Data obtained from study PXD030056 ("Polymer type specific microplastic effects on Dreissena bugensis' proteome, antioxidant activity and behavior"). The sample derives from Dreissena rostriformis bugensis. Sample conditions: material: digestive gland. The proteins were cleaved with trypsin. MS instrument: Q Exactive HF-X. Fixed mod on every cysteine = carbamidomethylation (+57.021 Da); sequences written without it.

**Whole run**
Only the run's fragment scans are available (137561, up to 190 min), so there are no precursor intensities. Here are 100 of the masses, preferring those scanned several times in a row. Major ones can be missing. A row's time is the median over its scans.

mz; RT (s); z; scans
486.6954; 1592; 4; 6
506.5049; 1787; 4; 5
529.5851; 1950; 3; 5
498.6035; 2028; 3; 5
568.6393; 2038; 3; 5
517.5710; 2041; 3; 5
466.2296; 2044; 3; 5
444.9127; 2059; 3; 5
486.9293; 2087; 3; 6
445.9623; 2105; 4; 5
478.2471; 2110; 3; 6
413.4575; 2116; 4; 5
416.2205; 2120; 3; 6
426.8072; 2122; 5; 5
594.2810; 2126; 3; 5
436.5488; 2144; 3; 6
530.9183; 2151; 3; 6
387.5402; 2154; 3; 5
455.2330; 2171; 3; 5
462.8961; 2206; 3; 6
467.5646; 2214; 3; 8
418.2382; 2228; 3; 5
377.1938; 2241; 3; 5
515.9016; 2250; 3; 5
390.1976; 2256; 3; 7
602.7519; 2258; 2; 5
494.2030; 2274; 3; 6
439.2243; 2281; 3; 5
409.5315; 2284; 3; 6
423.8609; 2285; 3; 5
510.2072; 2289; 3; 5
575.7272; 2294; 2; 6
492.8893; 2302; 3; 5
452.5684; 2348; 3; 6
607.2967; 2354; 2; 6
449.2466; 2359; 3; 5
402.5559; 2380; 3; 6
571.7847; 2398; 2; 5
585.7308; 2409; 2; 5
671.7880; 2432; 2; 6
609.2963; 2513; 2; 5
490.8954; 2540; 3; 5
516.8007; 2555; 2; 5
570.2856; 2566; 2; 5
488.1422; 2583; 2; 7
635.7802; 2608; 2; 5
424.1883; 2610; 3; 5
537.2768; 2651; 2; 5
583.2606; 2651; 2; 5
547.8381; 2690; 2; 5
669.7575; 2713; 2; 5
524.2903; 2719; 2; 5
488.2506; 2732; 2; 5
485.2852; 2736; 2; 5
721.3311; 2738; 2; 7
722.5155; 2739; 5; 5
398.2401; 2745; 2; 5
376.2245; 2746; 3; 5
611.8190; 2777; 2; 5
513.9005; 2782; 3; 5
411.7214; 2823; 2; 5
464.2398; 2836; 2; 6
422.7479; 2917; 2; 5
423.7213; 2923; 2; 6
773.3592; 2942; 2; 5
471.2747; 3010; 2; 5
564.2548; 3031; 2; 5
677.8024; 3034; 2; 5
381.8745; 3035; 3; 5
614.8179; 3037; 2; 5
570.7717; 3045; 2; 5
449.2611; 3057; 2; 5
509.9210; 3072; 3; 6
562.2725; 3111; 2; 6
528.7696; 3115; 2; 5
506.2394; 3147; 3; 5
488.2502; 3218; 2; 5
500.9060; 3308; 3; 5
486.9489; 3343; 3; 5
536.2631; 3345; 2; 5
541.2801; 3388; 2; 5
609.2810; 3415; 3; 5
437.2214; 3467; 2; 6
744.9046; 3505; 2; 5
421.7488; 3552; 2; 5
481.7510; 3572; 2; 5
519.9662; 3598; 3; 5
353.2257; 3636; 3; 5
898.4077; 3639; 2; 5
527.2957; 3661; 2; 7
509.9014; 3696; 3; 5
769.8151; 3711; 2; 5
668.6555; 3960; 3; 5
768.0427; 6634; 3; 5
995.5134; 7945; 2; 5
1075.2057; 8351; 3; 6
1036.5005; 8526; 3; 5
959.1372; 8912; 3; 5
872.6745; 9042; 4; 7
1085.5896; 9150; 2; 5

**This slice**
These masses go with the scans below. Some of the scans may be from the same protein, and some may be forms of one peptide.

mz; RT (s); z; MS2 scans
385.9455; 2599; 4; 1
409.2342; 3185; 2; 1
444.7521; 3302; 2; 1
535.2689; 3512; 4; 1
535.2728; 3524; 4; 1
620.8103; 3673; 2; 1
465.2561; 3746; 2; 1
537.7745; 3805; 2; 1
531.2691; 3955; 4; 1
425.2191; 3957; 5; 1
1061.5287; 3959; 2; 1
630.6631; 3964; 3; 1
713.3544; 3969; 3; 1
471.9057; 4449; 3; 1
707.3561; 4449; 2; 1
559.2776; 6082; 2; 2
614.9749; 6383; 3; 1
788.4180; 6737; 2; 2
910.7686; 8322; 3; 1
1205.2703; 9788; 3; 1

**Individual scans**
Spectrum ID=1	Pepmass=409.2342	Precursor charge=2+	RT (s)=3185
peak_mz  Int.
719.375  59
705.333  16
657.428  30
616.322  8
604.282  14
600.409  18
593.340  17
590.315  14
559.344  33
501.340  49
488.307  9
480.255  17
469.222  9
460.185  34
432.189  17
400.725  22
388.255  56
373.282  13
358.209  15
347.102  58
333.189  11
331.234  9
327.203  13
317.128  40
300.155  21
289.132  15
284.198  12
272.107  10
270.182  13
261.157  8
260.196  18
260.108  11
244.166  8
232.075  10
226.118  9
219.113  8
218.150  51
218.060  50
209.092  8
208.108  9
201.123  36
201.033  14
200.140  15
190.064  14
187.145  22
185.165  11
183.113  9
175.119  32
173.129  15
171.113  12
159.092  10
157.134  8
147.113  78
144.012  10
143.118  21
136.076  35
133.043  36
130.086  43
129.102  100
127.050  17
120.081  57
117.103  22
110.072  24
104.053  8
Identified fragments:
- y(1) +K, 147.11
- y(2) +A, 218.15
- y(3) +I, 331.23
- y(4) +G, 388.26
- y(5) +I, 501.34
- y(6) +V, 600.41
- y(7) +G, 657.43
- b(2) +CG, 218.06
- b(3) +V, 317.13
- y(1)-18, 129.10
- y(1)-17, 130.09
- y(2)-18, 200.14
- y(2)-17, 201.12
- b(5)-18, 469.22
- a(1), 133.04
- a(2), 190.06
- a(3), 289.13
- prec-17(2+), 400.73
- internal GVI, 270.18
- internal IGI, 284.20
- internal GVIG, 327.20
Interpretation: CGVIGIAK (99%)
Protein: Superoxide dismutase [Cu-Zn] (DPMN_042836, A0A9D4CZC2, Dreissena polymorpha)

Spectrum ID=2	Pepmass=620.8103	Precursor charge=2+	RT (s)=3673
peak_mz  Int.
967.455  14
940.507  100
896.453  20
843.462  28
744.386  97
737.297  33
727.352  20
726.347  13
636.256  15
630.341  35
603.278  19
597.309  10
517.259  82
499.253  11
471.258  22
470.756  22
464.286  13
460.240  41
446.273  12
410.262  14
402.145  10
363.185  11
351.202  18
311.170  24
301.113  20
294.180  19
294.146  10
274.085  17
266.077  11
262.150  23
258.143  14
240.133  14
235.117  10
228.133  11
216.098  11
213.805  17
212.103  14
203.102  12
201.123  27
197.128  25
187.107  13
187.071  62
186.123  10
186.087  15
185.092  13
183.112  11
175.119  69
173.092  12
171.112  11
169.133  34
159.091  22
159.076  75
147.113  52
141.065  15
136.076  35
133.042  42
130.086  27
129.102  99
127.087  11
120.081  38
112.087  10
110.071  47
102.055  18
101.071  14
Identified fragments:
- y(1) +K, 147.11
- y(3) +SE, 363.19
- y(4) +P, 460.24
- y(5) +G, 517.26
- y(6) +L, 630.34
- y(7) +N, 744.39
- y(8) +V, 843.46
- y(9) +P, 940.51
- y(9)(2+), 470.76
- b(2) +DA, 187.07
- b(3) +N, 301.11
- y(1)-18, 129.10
- y(1)-17, 130.09
- y(2)-18, 258.14
- y(5)-18, 499.25
- y(7)-17, 727.35
- a(2), 159.08
- internal PV-28, 169.13
- internal LG, 171.11
- internal PS, 185.09
- internal AN, 186.09
- internal PV, 197.13
- internal NP, 212.10
- internal NL, 228.13
- internal NPV, 311.17
- imm(E), 102.06
- y(9)(2+)+i, 471.26
Interpretation: DANPVNLGPSEK (99%)
Protein: Uncharacterized protein (DPMN_104925, A0A9D4HAW5, Dreissena polymorpha)

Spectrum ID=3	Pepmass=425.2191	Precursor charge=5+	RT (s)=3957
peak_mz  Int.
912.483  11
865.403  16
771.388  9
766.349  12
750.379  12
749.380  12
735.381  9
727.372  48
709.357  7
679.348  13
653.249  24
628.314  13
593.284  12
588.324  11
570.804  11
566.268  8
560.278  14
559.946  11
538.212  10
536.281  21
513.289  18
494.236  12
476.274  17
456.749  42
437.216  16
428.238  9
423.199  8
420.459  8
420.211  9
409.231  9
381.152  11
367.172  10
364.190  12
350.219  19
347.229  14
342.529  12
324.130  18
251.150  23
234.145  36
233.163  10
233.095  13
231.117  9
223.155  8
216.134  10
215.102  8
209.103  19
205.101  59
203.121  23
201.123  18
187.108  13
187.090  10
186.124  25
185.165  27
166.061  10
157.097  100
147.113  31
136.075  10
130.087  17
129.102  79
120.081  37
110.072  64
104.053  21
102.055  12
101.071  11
Identified fragments:
- y(1) +K, 147.11
- y(2) +S, 234.15
- y(3) +L, 347.23
- y(4) +E, 476.27
- y(7) +GGH, 727.37
- y(7)(2+), 364.19
- y(8)(2+) +K, 428.24
- y(9) +G, 912.48
- y(9)(2+), 456.75
- y(10)(2+) +L, 513.29
- y(10)(3+), 342.53
- y(11)(2+) +D, 570.80
- y(12)(2+) +D, 628.31
- y(16)(3+), 559.95
- b(2) +TM, 233.10
- y(1)-18, 129.10
- y(1)-17, 130.09
- y(2)-18, 216.13
- y(7)-18, 709.36
- a(2), 205.10
- internal HAD, 324.13
- internal VIH, 350.22
- internal GGHE, 381.15
- internal HADV, 423.20
- internal IHAD, 437.22
- imm(E), 102.06
- imm(M), 104.05
- imm(H), 110.07
- y(16)(3+)+i, 560.28
Interpretation: TMVIHADVDDLGKGGHELSK (99%)
Protein: Superoxide dismutase [Cu-Zn] (DPMN_042836, A0A9D4CZC2, Dreissena polymorpha)

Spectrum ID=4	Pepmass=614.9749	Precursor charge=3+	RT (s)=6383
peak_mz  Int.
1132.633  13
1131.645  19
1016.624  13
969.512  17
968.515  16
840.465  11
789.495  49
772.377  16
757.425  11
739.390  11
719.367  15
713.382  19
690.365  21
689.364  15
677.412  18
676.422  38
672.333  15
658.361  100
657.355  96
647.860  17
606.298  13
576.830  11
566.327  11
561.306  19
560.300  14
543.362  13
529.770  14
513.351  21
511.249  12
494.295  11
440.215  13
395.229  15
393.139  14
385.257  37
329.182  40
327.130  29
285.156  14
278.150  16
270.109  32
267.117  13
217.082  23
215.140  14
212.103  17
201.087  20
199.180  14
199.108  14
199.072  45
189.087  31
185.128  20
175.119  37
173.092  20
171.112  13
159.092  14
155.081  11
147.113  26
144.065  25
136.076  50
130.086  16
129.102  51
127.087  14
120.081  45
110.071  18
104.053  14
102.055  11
Identified fragments:
- y(1) +R, 175.12
- y(3) +PL, 385.26
- y(4) +K, 513.35
- y(5) +Y, 676.42
- y(6) +L, 789.50
- y(8) +NI, 1016.62
- y(9) +D, 1131.65
- y(9)(2+), 566.33
- y(10)(2+) +Y, 647.86
- y(11)(2+) +M, 713.38
- b(2) +DT, 217.08
- b(2)-18, 199.07
- b(3)-18, 270.11
- a(2), 189.09
- internal YDN, 393.14
- imm(E), 102.06
- imm(M), 104.05
- imm(Y), 136.08
Interpretation: DTAEMYDNILYKPLR isolated at M+1 (99%)
Protein: Uncharacterized protein (DPMN_104925, A0A9D4HAW5, Dreissena polymorpha)

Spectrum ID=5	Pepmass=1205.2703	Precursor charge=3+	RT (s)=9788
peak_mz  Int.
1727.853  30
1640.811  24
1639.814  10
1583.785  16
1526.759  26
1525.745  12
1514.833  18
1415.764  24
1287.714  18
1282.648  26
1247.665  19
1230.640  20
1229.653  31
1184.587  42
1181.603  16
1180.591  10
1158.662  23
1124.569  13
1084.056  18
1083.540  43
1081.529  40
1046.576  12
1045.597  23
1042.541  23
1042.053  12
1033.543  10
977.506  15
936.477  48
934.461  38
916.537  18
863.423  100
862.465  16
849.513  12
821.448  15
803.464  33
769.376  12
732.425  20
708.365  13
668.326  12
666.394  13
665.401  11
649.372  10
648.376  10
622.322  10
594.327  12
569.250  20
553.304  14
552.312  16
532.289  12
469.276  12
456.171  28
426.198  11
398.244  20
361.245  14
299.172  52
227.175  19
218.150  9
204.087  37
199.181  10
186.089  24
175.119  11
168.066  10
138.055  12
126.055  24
Identified fragments: no ion series assigned
Interpretation: unassigned

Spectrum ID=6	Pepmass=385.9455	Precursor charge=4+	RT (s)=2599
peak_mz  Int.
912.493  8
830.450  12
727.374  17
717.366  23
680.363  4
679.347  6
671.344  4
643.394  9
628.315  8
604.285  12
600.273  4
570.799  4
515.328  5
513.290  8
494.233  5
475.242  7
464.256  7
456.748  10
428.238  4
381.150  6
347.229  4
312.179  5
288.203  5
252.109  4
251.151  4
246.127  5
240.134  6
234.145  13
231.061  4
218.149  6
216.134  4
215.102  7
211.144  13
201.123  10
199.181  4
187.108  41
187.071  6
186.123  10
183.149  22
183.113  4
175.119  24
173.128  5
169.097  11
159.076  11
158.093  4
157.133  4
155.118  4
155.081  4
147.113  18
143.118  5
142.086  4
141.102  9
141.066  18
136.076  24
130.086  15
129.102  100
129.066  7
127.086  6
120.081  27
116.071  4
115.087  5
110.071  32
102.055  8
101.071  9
Relative to scan 3, the neutral mass is about 581.31 Da lighter. Recurring here: scan 3's y(3), y(7), y(8)(2+), y(9), y(9)(2+), y(10)(2+), y(11)(2+) and y(12)(2+).
Identified fragments:
- y(1) +K, 147.11
- y(2) +S, 234.15
- y(3) +L, 347.23
- y(7), 727.37
- y(8)(2+) +K, 428.24
- y(9) +G, 912.49
- y(9)(2+), 456.75
- y(10)(2+) +L, 513.29
- y(11)(2+) +D, 570.80
- y(12)(2+) +D, 628.32
- b(2) +AD, 187.07
- y(1)-18, 129.10
- y(1)-17, 130.09
- y(2)-18, 216.13
- a(2), 159.08
- internal GGH, 252.11
- internal GGHE, 381.15
- imm(E), 102.06
- imm(H), 110.07
Interpretation: ADVDDLGKGGHELSK (99%)
Protein: Superoxide dismutase [Cu-Zn] (DPMN_042836, A0A9D4CZC2, Dreissena polymorpha)

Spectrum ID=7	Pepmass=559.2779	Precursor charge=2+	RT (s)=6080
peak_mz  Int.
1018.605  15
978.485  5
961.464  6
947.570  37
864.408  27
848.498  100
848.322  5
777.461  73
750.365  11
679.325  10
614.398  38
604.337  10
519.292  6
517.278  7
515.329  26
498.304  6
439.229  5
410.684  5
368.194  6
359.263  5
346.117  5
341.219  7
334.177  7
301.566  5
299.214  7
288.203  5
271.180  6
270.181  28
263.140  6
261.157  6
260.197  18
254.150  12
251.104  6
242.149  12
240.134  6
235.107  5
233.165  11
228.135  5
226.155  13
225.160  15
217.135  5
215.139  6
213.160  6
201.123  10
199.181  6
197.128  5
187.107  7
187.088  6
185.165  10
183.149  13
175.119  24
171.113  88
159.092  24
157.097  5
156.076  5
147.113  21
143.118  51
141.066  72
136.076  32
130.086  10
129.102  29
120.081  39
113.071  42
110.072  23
Identified fragments:
- y(1) +K, 147.11
- y(2) +L, 260.20
- y(3) +V, 359.26
- y(4) +C, 519.29
- y(5) +C, 679.33
- y(6) +A, 750.37
- y(7) +N, 864.41
- b(1) +(carb)-P, 141.07
- b(2) +I, 254.15
- b(3) +N, 368.19
- b(4) +A, 439.23
- y(1)-18, 129.10
- y(1)-17, 130.09
- a(1), 113.07
- a(2), 226.16
- internal NAC, 346.12
Interpretation: (carb)-PINACCVLK (85%)
Protein: Superoxide dismutase [Cu-Zn] (DPMN_042836, A0A9D4CZC2, Dreissena polymorpha)

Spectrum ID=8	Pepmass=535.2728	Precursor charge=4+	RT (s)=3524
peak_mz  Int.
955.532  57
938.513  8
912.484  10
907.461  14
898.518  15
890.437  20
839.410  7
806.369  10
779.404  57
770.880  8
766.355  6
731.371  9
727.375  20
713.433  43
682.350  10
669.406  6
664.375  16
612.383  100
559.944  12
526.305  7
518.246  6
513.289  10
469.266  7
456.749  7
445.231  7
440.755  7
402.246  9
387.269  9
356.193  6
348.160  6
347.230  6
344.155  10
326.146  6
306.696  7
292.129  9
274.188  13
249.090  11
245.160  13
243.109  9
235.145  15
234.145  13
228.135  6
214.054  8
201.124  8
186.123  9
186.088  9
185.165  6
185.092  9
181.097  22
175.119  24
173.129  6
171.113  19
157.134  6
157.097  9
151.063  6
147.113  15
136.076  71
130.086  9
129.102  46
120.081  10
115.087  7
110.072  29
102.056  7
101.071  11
Relative to scan 3, this peptide measures about 16.00 Da heavier. Shared peaks include that scan's y(1), y(2), y(3), y(7), y(9), y(9)(2+), y(10)(2+) and y(16)(3+).
Identified fragments:
- y(1) +K, 147.11
- y(2) +S, 234.15
- y(3) +L, 347.23
- y(7), 727.38
- y(9) +GK, 912.48
- y(9)(2+), 456.75
- y(10)(2+) +L, 513.29
- y(15)(2+), 770.88
- y(16)(2+) +H, 839.41
- y(16)(3+), 559.94
- b(2) +TM(ox), 249.09
- b(3) +V, 348.16
- y(1)-18, 129.10
- y(1)-17, 130.09
- b(2)-64, 185.09
- b(7)-18, 766.36
- imm(E), 102.06
- imm(H), 110.07
Interpretation: TM(ox)VIHADVDDLGKGGHELSK (90%)
Protein: Superoxide dismutase [Cu-Zn] (DPMN_042836, A0A9D4CZC2, Dreissena polymorpha)

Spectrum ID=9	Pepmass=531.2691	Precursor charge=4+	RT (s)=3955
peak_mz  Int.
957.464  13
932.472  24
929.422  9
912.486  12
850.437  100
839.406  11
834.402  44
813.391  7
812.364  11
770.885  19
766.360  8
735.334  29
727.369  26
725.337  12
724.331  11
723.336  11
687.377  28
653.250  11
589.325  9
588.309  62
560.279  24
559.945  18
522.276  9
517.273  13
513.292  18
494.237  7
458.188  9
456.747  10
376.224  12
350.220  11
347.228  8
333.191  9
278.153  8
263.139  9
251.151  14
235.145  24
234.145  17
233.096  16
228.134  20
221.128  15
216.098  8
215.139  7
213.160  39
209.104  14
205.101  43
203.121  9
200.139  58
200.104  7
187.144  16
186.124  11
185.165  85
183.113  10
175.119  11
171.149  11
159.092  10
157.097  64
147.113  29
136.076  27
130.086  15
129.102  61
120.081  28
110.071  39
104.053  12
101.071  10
Same neutral mass as scan 3, in a different charge state and at about the same time. Recurring here: that scan's y(1), y(2), y(3), y(7), y(9), y(9)(2+), y(10)(2+) and y(16)(3+).
Identified fragments:
- y(1) +K, 147.11
- y(2) +S, 234.15
- y(3) +L, 347.23
- y(7), 727.37
- y(9) +GK, 912.49
- y(9)(2+), 456.75
- y(10)(2+) +L, 513.29
- y(15)(2+), 770.89
- y(16)(2+) +H, 839.41
- y(16)(3+), 559.95
- b(2) +TM, 233.10
- y(1)-18, 129.10
- y(1)-17, 130.09
- a(2), 205.10
- internal VIH, 350.22
- imm(M), 104.05
- imm(H), 110.07
- y(16)(3+)+i, 560.28
Interpretation: TMVIHADVDDLGKGGHELSK (90%)
Protein: Superoxide dismutase [Cu-Zn] (DPMN_042836, A0A9D4CZC2, Dreissena polymorpha)

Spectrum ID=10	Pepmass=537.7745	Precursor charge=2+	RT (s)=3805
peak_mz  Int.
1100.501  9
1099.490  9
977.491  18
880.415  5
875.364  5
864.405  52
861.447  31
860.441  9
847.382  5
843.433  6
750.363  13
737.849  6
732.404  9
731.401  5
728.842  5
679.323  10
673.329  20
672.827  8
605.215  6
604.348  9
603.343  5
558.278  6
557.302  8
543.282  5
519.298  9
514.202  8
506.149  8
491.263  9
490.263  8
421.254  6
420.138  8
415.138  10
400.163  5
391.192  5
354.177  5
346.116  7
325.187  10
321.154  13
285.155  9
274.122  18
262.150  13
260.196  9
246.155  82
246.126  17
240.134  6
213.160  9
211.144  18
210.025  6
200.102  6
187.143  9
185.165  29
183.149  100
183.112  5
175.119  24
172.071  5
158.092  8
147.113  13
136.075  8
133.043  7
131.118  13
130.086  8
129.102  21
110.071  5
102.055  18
Relative to scan 7, this peptide measures about 43.01 Da lighter. The peaks in common include scan 7's y(1), y(2), y(4), y(5), y(6) and y(7). Moved by the same mass: that scan's b(2) to 211.14, b(3) to 325.19.
Identified fragments:
- y(1) +K, 147.11
- y(2) +L, 260.20
- y(4) +CV, 519.30
- y(5) +C, 679.32
- y(6) +A, 750.36
- y(7) +N, 864.41
- y(8) +I, 977.49
- b(2) +PI, 211.14
- b(3) +N, 325.19
- y(1)-18, 129.10
- y(1)-17, 130.09
- y(7)-17, 847.38
- a(2), 183.15
- internal NAC, 346.12
- internal CCV, 420.14
- internal NACC, 506.15
- imm(C(cam)), 133.04
Interpretation: PINACCVLK (99%)
Protein: Superoxide dismutase [Cu-Zn] (DPMN_042836, A0A9D4CZC2, Dreissena polymorpha)

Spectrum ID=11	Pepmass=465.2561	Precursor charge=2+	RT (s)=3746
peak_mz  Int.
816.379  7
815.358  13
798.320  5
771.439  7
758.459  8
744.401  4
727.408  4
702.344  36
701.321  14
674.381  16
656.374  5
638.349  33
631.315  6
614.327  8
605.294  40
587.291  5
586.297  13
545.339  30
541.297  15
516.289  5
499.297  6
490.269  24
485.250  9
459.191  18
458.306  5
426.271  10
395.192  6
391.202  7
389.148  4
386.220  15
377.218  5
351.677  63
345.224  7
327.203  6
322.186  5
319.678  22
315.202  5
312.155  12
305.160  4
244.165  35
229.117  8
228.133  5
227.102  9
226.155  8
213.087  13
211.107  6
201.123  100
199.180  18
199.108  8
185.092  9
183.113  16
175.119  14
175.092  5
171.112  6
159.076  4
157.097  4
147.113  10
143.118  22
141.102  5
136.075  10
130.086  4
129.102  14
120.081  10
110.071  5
Identified fragments:
- y(1) +R, 175.12
- y(3) +IG, 345.22
- y(4) +I, 458.31
- y(5) +S, 545.34
- y(6) +E, 674.38
- y(7) +P, 771.44
- y(7)(2+), 386.22
- b(2) +TG, 159.08
- y(6)-18, 656.37
- y(7)-18(2+), 377.22
- a(3), 228.13
Interpretation: TGPESIIGR (90%)
Protein: Superoxide dismutase [Cu-Zn] (DPMN_042836, A0A9D4CZC2, Dreissena polymorpha)

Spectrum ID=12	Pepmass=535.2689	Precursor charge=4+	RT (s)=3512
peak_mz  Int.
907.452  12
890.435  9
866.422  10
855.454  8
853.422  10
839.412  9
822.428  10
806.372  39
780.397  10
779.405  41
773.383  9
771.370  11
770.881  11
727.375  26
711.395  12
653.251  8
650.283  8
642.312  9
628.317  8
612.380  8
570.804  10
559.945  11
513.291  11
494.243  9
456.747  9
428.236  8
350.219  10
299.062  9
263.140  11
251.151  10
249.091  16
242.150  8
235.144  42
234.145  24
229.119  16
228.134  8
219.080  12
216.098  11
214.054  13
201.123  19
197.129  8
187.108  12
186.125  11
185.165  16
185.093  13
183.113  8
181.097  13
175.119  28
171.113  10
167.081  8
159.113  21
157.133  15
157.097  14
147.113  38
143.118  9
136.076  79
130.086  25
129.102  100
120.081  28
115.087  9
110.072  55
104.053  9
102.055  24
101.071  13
Same precursor as scan 8 and at about the same time. Shared peaks include that scan's y(1), y(2), y(7), y(9)(2+), y(10)(2+), y(15)(2+), y(16)(2+) and y(16)(3+).
Identified fragments:
- y(1) +K, 147.11
- y(2) +S, 234.15
- y(7), 727.38
- y(8)(2+) +K, 428.24
- y(9)(2+) +G, 456.75
- y(10)(2+) +L, 513.29
- y(11)(2+) +D, 570.80
- y(12)(2+) +D, 628.32
- y(15)(2+) +ADV, 770.88
- y(16)(2+) +H, 839.41
- y(16)(3+), 559.95
- b(2) +TM(ox), 249.09
- y(1)-18, 129.10
- y(1)-17, 130.09
- b(2)-64, 185.09
- internal VIH, 350.22
- imm(E), 102.06
- imm(M), 104.05
- imm(H), 110.07
Interpretation: TM(ox)VIHADVDDLGKGGHELSK (99%)
Protein: Superoxide dismutase [Cu-Zn] (DPMN_042836, A0A9D4CZC2, Dreissena polymorpha)

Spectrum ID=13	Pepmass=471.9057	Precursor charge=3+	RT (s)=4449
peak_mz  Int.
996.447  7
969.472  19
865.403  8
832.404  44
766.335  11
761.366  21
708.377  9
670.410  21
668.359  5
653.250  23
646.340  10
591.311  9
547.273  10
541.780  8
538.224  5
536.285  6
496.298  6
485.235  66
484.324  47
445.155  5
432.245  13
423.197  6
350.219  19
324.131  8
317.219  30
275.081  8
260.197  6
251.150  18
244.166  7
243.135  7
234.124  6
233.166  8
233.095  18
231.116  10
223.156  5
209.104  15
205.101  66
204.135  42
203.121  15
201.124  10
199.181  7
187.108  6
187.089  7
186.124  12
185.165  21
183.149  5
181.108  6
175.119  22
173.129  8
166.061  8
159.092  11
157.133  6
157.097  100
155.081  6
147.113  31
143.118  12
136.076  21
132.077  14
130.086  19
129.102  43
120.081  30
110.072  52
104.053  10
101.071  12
Against scan 9, the neutral mass is about 708.35 Da lighter. Recurring here: that scan's b(2) and y(1). Shifted by that mass, divided by the ion's charge: scan 9's y(9) to 204.14 (y(2) here), y(16)(2+) to 485.24 (y(9)(2+) here).
Identified fragments:
- y(1) +K, 147.11
- y(2) +G, 204.14
- y(3) +L, 317.22
- y(4) +D, 432.25
- y(5) +D, 547.27
- y(6) +V, 646.34
- y(7) +D, 761.37
- y(8) +A, 832.40
- y(9) +H, 969.47
- y(9)(2+), 485.24
- y(10)(2+) +I, 541.78
- y(11)(2+) +V, 591.31
- b(2) +TM, 233.10
- y(1)-18, 129.10
- y(1)-17, 130.09
- y(2)-18, 186.12
- y(2)-17, 187.11
- a(2), 205.10
- internal HA-28, 181.11
- internal MV-28, 203.12
- internal HA, 209.10
- internal IH-28, 223.16
- internal MV, 231.12
- internal IH, 251.15
- internal HAD, 324.13
- internal VIH, 350.22
- internal HADV, 423.20
- internal DVDD, 445.16
- imm(M), 104.05
- imm(H), 110.07
Interpretation: TMVIHADVDDLGK (99%)
Protein: Superoxide dismutase [Cu-Zn] (DPMN_042836, A0A9D4CZC2, Dreissena polymorpha)

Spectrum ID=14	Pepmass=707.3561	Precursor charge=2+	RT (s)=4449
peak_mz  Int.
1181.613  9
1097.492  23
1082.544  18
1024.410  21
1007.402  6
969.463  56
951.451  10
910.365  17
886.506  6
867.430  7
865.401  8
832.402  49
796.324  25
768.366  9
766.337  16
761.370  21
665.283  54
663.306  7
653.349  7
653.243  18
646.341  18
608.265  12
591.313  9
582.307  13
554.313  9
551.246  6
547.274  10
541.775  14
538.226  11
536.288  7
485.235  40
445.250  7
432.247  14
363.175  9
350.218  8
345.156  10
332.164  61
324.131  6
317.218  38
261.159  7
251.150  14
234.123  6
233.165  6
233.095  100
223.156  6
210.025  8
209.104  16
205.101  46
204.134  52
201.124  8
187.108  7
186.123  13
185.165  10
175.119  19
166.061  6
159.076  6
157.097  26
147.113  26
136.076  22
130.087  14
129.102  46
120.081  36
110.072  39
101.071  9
Same neutral mass as scan 13, at another charge and at about the same time. Recurring here: scan 13's y(5), y(6), y(7), y(8), y(9), y(9)(2+), y(10)(2+) and y(11)(2+).
Identified fragments:
- y(1) +K, 147.11
- y(2) +G, 204.13
- y(3) +L, 317.22
- y(4) +D, 432.25
- y(5) +D, 547.27
- y(6) +V, 646.34
- y(7) +D, 761.37
- y(8) +A, 832.40
- y(9) +H, 969.46
- y(9)(2+), 485.24
- y(10) +I, 1082.54
- y(10)(2+), 541.78
- y(11) +V, 1181.61
- y(11)(2+), 591.31
- b(2) +TM, 233.10
- b(3) +V, 332.16
- b(4) +I, 445.25
- b(5) +H, 582.31
- b(6) +A, 653.35
- b(7) +D, 768.37
- b(8) +V, 867.43
- b(10) +DD, 1097.49
- y(1)-18, 129.10
- y(1)-17, 130.09
- y(2)-18, 186.12
- y(2)-17, 187.11
- y(9)-18, 951.45
- a(2), 205.10
- a(5), 554.31
- internal HA, 209.10
- internal IH-28, 223.16
- internal IH, 251.15
- internal HAD, 324.13
- internal VIH, 350.22
- imm(H), 110.07
Interpretation: TMVIHADVDDLGK (99%)
Protein: Superoxide dismutase [Cu-Zn] (DPMN_042836, A0A9D4CZC2, Dreissena polymorpha)

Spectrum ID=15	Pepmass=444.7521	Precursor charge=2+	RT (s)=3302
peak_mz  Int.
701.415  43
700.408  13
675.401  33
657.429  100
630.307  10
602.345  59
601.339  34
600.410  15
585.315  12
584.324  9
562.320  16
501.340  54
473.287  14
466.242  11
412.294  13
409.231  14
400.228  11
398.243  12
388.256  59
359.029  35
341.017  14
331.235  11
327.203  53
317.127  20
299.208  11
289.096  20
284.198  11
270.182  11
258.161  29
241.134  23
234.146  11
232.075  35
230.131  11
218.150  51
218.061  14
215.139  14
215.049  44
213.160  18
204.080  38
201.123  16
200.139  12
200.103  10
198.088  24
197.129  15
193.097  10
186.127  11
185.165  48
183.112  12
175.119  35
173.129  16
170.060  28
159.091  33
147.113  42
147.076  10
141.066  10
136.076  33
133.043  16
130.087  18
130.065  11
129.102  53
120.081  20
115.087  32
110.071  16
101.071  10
Against scan 1, this peptide measures about 71.04 Da heavier. Shared peaks include scan 1's y(1), y(2), y(3), y(4), y(5), y(6) and y(7). Moved by the same mass: that scan's b(2) to 289.10 (b(3) here).
Identified fragments:
- y(1) +K, 147.11
- y(2) +A, 218.15
- y(3) +I, 331.24
- y(4) +G, 388.26
- y(5) +I, 501.34
- y(6) +V, 600.41
- y(7) +G, 657.43
- y(8)(2+) +C, 409.23
- b(2) +AC, 232.08
- b(3) +G, 289.10
- y(1)-18, 129.10
- y(1)-17, 130.09
- y(2)-18, 200.14
- y(2)-17, 201.12
- a(2), 204.08
- internal GVI, 270.18
- internal IGI, 284.20
- internal CGV, 317.13
- internal GVIG, 327.20
- imm(C(cam)), 133.04
Interpretation: ACGVIGIAK (99%)
Protein: Superoxide dismutase [Cu-Zn] (DPMN_042836, A0A9D4CZC2, Dreissena polymorpha)

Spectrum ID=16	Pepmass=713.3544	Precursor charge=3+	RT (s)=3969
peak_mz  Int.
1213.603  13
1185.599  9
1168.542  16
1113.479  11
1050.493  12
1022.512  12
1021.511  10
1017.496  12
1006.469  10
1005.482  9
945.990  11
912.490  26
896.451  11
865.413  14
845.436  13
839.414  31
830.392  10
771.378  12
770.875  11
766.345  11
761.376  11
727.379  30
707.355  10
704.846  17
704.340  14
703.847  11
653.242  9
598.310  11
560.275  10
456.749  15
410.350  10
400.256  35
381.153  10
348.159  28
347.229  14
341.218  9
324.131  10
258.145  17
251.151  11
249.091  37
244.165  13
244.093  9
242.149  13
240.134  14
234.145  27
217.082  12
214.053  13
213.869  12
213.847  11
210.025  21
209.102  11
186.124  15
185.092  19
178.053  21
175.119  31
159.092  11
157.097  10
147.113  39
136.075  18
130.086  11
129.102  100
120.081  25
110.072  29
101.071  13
Same neutral mass as scan 12, at another charge, but 8 min later. Recurring here: scan 12's b(2), y(1), y(2), y(7), y(9)(2+), y(15)(2+) and y(16)(2+).
Identified fragments:
- y(1) +K, 147.11
- y(2) +S, 234.15
- y(3) +L, 347.23
- y(7), 727.38
- y(9) +GK, 912.49
- y(9)(2+), 456.75
- y(15)(2+), 770.88
- y(16)(2+) +H, 839.41
- b(2) +TM(ox), 249.09
- b(3) +V, 348.16
- b(10), 1113.48
- y(1)-18, 129.10
- y(1)-17, 130.09
- b(2)-64, 185.09
- prec-18(3+), 707.36
- internal HAD, 324.13
- internal GGHE, 381.15
- imm(H), 110.07
- y(15)(2+)+i, 771.38
Interpretation: TM(ox)VIHADVDDLGKGGHELSK (99%)
Protein: Superoxide dismutase [Cu-Zn] (DPMN_042836, A0A9D4CZC2, Dreissena polymorpha)

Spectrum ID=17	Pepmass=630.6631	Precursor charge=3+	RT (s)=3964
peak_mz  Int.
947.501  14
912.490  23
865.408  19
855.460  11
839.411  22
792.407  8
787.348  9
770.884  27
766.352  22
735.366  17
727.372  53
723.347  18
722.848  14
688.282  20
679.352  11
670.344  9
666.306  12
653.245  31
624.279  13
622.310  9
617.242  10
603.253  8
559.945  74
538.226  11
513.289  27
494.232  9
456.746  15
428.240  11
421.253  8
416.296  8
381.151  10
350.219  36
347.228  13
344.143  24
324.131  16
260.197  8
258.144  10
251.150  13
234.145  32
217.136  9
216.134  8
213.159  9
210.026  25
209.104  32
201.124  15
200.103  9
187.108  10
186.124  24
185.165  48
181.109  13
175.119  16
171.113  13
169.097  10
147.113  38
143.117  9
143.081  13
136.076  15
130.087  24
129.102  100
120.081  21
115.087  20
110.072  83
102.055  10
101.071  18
Against scan 9, this peptide measures about 232.08 Da lighter. Shared peaks include scan 9's y(3), y(7), y(9), y(9)(2+), y(10)(2+), y(15)(2+), y(16)(2+) and y(16)(3+).
Identified fragments:
- y(1) +K, 147.11
- y(2) +S, 234.15
- y(3) +L, 347.23
- y(6) +GHE, 670.34
- y(7) +G, 727.37
- y(8) +K, 855.46
- y(8)(2+), 428.24
- y(9) +G, 912.49
- y(9)(2+), 456.75
- y(10)(2+) +L, 513.29
- y(14)(2+), 735.37
- y(15)(2+) +A, 770.88
- y(16)(2+) +H, 839.41
- y(16)(3+), 559.95
- b(2) +VI, 213.16
- b(3) +H, 350.22
- b(4) +A, 421.25
- b(8), 865.41
- y(1)-18, 129.10
- y(1)-17, 130.09
- y(2)-18, 216.13
- a(2), 185.17
- internal LG-28, 143.12
- internal LG, 171.11
- internal HA-28, 181.11
- internal GK, 186.12
- internal LS, 201.12
- internal HA, 209.10
- internal IH, 251.15
- internal HAD, 324.13
- internal DDL, 344.14
- internal GGHE, 381.15
- imm(E), 102.06
- imm(H), 110.07
Interpretation: VIHADVDDLGKGGHELSK (99%)
Protein: Superoxide dismutase [Cu-Zn] (DPMN_042836, A0A9D4CZC2, Dreissena polymorpha)

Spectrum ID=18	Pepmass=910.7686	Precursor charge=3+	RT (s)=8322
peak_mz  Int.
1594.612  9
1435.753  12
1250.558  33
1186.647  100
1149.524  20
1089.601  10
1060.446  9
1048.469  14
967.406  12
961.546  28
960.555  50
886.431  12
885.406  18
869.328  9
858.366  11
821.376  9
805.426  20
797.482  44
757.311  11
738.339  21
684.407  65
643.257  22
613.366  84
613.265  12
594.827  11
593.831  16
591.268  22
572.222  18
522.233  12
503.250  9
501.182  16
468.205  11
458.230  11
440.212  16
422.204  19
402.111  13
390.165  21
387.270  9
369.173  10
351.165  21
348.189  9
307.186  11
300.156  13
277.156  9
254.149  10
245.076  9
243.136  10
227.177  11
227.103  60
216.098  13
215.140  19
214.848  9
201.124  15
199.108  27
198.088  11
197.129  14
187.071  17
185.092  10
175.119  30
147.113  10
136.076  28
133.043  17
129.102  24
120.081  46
Identified fragments:
- y(1) +R, 175.12
- y(3) +VL, 387.27
- y(5) +PE, 613.37
- y(5)(2+), 307.19
- y(6) +A, 684.41
- y(7) +L, 797.48
- y(8) +Y, 960.56
- y(9) +E, 1089.60
- y(10) +P, 1186.65
- y(10)(2+), 593.83
- b(2) +EG, 187.07
- b(3) +I, 300.16
- b(5)-18, 468.21
- b(8)-18, 757.31
- b(9)-18, 858.37
- b(11)-18, 1060.45
- internal TP, 199.11
- internal IE-28, 215.14
- internal PE, 227.10
- internal IE, 243.14
- internal YL, 277.16
- internal PEY, 390.17
- internal PEYL, 503.25
- imm(F), 120.08
- imm(C(cam)), 133.04
- imm(Y), 136.08
Interpretation: EGIEGMGTTTTFCGTPEYLAPEVLR isolated at M+1 (90%)
Protein: Uncharacterized protein (DPMN_104925, A0A9D4HAW5, Dreissena polymorpha)

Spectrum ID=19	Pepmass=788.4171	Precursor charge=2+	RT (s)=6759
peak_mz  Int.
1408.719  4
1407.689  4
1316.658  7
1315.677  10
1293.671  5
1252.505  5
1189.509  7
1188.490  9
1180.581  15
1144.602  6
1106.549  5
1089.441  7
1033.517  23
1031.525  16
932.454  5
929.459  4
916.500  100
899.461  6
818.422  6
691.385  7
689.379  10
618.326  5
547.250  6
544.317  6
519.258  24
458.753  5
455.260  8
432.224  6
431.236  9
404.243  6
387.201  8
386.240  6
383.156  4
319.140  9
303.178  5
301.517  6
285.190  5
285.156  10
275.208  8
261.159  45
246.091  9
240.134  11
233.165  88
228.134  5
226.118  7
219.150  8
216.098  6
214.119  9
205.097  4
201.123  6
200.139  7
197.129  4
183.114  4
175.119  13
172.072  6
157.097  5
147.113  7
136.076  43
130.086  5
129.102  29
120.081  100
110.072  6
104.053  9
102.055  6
Identified fragments:
- y(1) +R, 175.12
- y(2) +Q, 303.18
- y(3) +Q, 431.24
- y(4) +I, 544.32
- y(5) +F, 691.39
- y(7) +PQ, 916.50
- y(7)(2+), 458.75
- y(8) +D, 1031.53
- y(9) +L, 1144.60
- y(11) +GN, 1315.68
- b(2) +IF, 261.16
- b(4) +GN, 432.22
- a(2), 233.17
- internal GN, 172.07
- internal NL-28, 200.14
- internal FG, 205.10
- internal PQ, 226.12
- internal NL, 228.13
- internal GNL, 285.16
- internal FGN, 319.14
- imm(F), 120.08
Interpretation: IFGNLDPQFIQQR (99%)
Protein: Uncharacterized protein (DPMN_104925, A0A9D4HAW5, Dreissena polymorpha)

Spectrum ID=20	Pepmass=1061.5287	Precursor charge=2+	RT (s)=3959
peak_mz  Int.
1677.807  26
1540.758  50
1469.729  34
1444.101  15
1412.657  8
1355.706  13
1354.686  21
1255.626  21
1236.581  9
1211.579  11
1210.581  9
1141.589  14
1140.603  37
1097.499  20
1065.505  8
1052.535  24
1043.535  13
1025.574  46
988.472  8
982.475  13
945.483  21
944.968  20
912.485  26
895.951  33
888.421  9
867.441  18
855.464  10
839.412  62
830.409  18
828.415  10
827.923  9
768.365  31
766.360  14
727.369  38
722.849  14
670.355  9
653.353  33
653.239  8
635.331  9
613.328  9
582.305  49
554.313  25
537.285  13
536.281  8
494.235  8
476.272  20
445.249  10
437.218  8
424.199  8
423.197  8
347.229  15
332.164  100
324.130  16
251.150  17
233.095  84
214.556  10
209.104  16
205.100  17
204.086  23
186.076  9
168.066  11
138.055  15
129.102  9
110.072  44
The same neutral mass as scan 9, at another charge and at about the same time. Shared peaks include that scan's b(2), y(3), y(7), y(9) and y(16)(2+).
Identified fragments:
- y(3) +LSK, 347.23
- y(4) +E, 476.27
- y(5) +H, 613.33
- y(6) +G, 670.36
- y(7) +G, 727.37
- y(8) +K, 855.46
- y(9) +G, 912.49
- y(10) +L, 1025.57
- y(11) +D, 1140.60
- y(12) +D, 1255.63
- y(13) +V, 1354.69
- y(14) +D, 1469.73
- y(15) +A, 1540.76
- y(16) +H, 1677.81
- y(16)(2+), 839.41
- y(17)(2+) +I, 895.95
- y(18)(2+) +V, 945.48
- b(2) +TM, 233.10
- b(3) +V, 332.16
- b(4) +I, 445.25
- b(5) +H, 582.31
- b(6) +A, 653.35
- b(7) +D, 768.37
- b(8) +V, 867.44
- b(9) +D, 982.48
- b(10) +D, 1097.50
- b(11) +L, 1210.58
- b(17)(2+), 888.42
- b(18)(2+) +L, 944.97
- b(19)(2+) +S, 988.47
- y(1)-18, 129.10
- y(16)-18(2+), 830.41
- b(6)-18, 635.33
- a(2), 205.10
- a(5), 554.31
- prec-18(2+), 1052.54
- internal HA, 209.10
- internal IH, 251.15
- internal HAD, 324.13
- internal HADV, 423.20
- imm(H), 110.07
- b(11)+i, 1211.58
Interpretation: TMVIHADVDDLGKGGHELSK (99%)
Protein: Superoxide dismutase [Cu-Zn] (DPMN_042836, A0A9D4CZC2, Dreissena polymorpha)

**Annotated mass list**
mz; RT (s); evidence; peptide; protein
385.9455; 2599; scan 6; ADVDDLGKGGHELSK; Superoxide dismutase [Cu-Zn] (A0A9D4CZC2)
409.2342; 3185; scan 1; CGVIGIAK; Superoxide dismutase [Cu-Zn] (A0A9D4CZC2)
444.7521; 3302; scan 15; ACGVIGIAK; Superoxide dismutase [Cu-Zn] (A0A9D4CZC2)
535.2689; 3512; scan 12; TM(ox)VIHADVDDLGKGGHELSK; Superoxide dismutase [Cu-Zn] (A0A9D4CZC2)
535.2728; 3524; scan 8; TM(ox)VIHADVDDLGKGGHELSK; Superoxide dismutase [Cu-Zn] (A0A9D4CZC2)
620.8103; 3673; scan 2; DANPVNLGPSEK; Uncharacterized protein (A0A9D4HAW5)
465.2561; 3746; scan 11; TGPESIIGR; Superoxide dismutase [Cu-Zn] (A0A9D4CZC2)
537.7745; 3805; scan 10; PINACCVLK; Superoxide dismutase [Cu-Zn] (A0A9D4CZC2)
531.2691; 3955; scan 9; TMVIHADVDDLGKGGHELSK; Superoxide dismutase [Cu-Zn] (A0A9D4CZC2)
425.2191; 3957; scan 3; TMVIHADVDDLGKGGHELSK; Superoxide dismutase [Cu-Zn] (A0A9D4CZC2)
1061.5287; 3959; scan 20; TMVIHADVDDLGKGGHELSK; Superoxide dismutase [Cu-Zn] (A0A9D4CZC2)
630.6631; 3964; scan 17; VIHADVDDLGKGGHELSK; Superoxide dismutase [Cu-Zn] (A0A9D4CZC2)
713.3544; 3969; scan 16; TM(ox)VIHADVDDLGKGGHELSK; Superoxide dismutase [Cu-Zn] (A0A9D4CZC2)
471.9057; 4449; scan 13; TMVIHADVDDLGK; Superoxide dismutase [Cu-Zn] (A0A9D4CZC2)
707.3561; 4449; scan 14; TMVIHADVDDLGK; Superoxide dismutase [Cu-Zn] (A0A9D4CZC2)
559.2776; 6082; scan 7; (carb)-PINACCVLK; Superoxide dismutase [Cu-Zn] (A0A9D4CZC2)
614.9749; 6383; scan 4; DTAEMYDNILYKPLR isolated at M+1; Uncharacterized protein (A0A9D4HAW5)
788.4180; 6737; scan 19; IFGNLDPQFIQQR; Uncharacterized protein (A0A9D4HAW5)
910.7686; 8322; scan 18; EGIEGMGTTTTFCGTPEYLAPEVLR isolated at M+1; Uncharacterized protein (A0A9D4HAW5)
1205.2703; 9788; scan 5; no label; -

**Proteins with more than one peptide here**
- Scans 1, 3, 6, 7, 8, 9, 10, 11, 12, 13, 14, 15, 16, 17 and 20: 8 peptides of Superoxide dismutase [Cu-Zn] (DPMN_042836, A0A9D4CZC2, Dreissena polymorpha). These scans cover residues 2-10, 107-135 and 145-153 of its 153 residues.
- Scans 2, 4, 18 and 19: 4 peptides of Uncharacterized protein (DPMN_104925, A0A9D4HAW5, Dreissena polymorpha). These scans cover residues 17-29, 85-96, 252-276 and 307-321 of its 439 residues.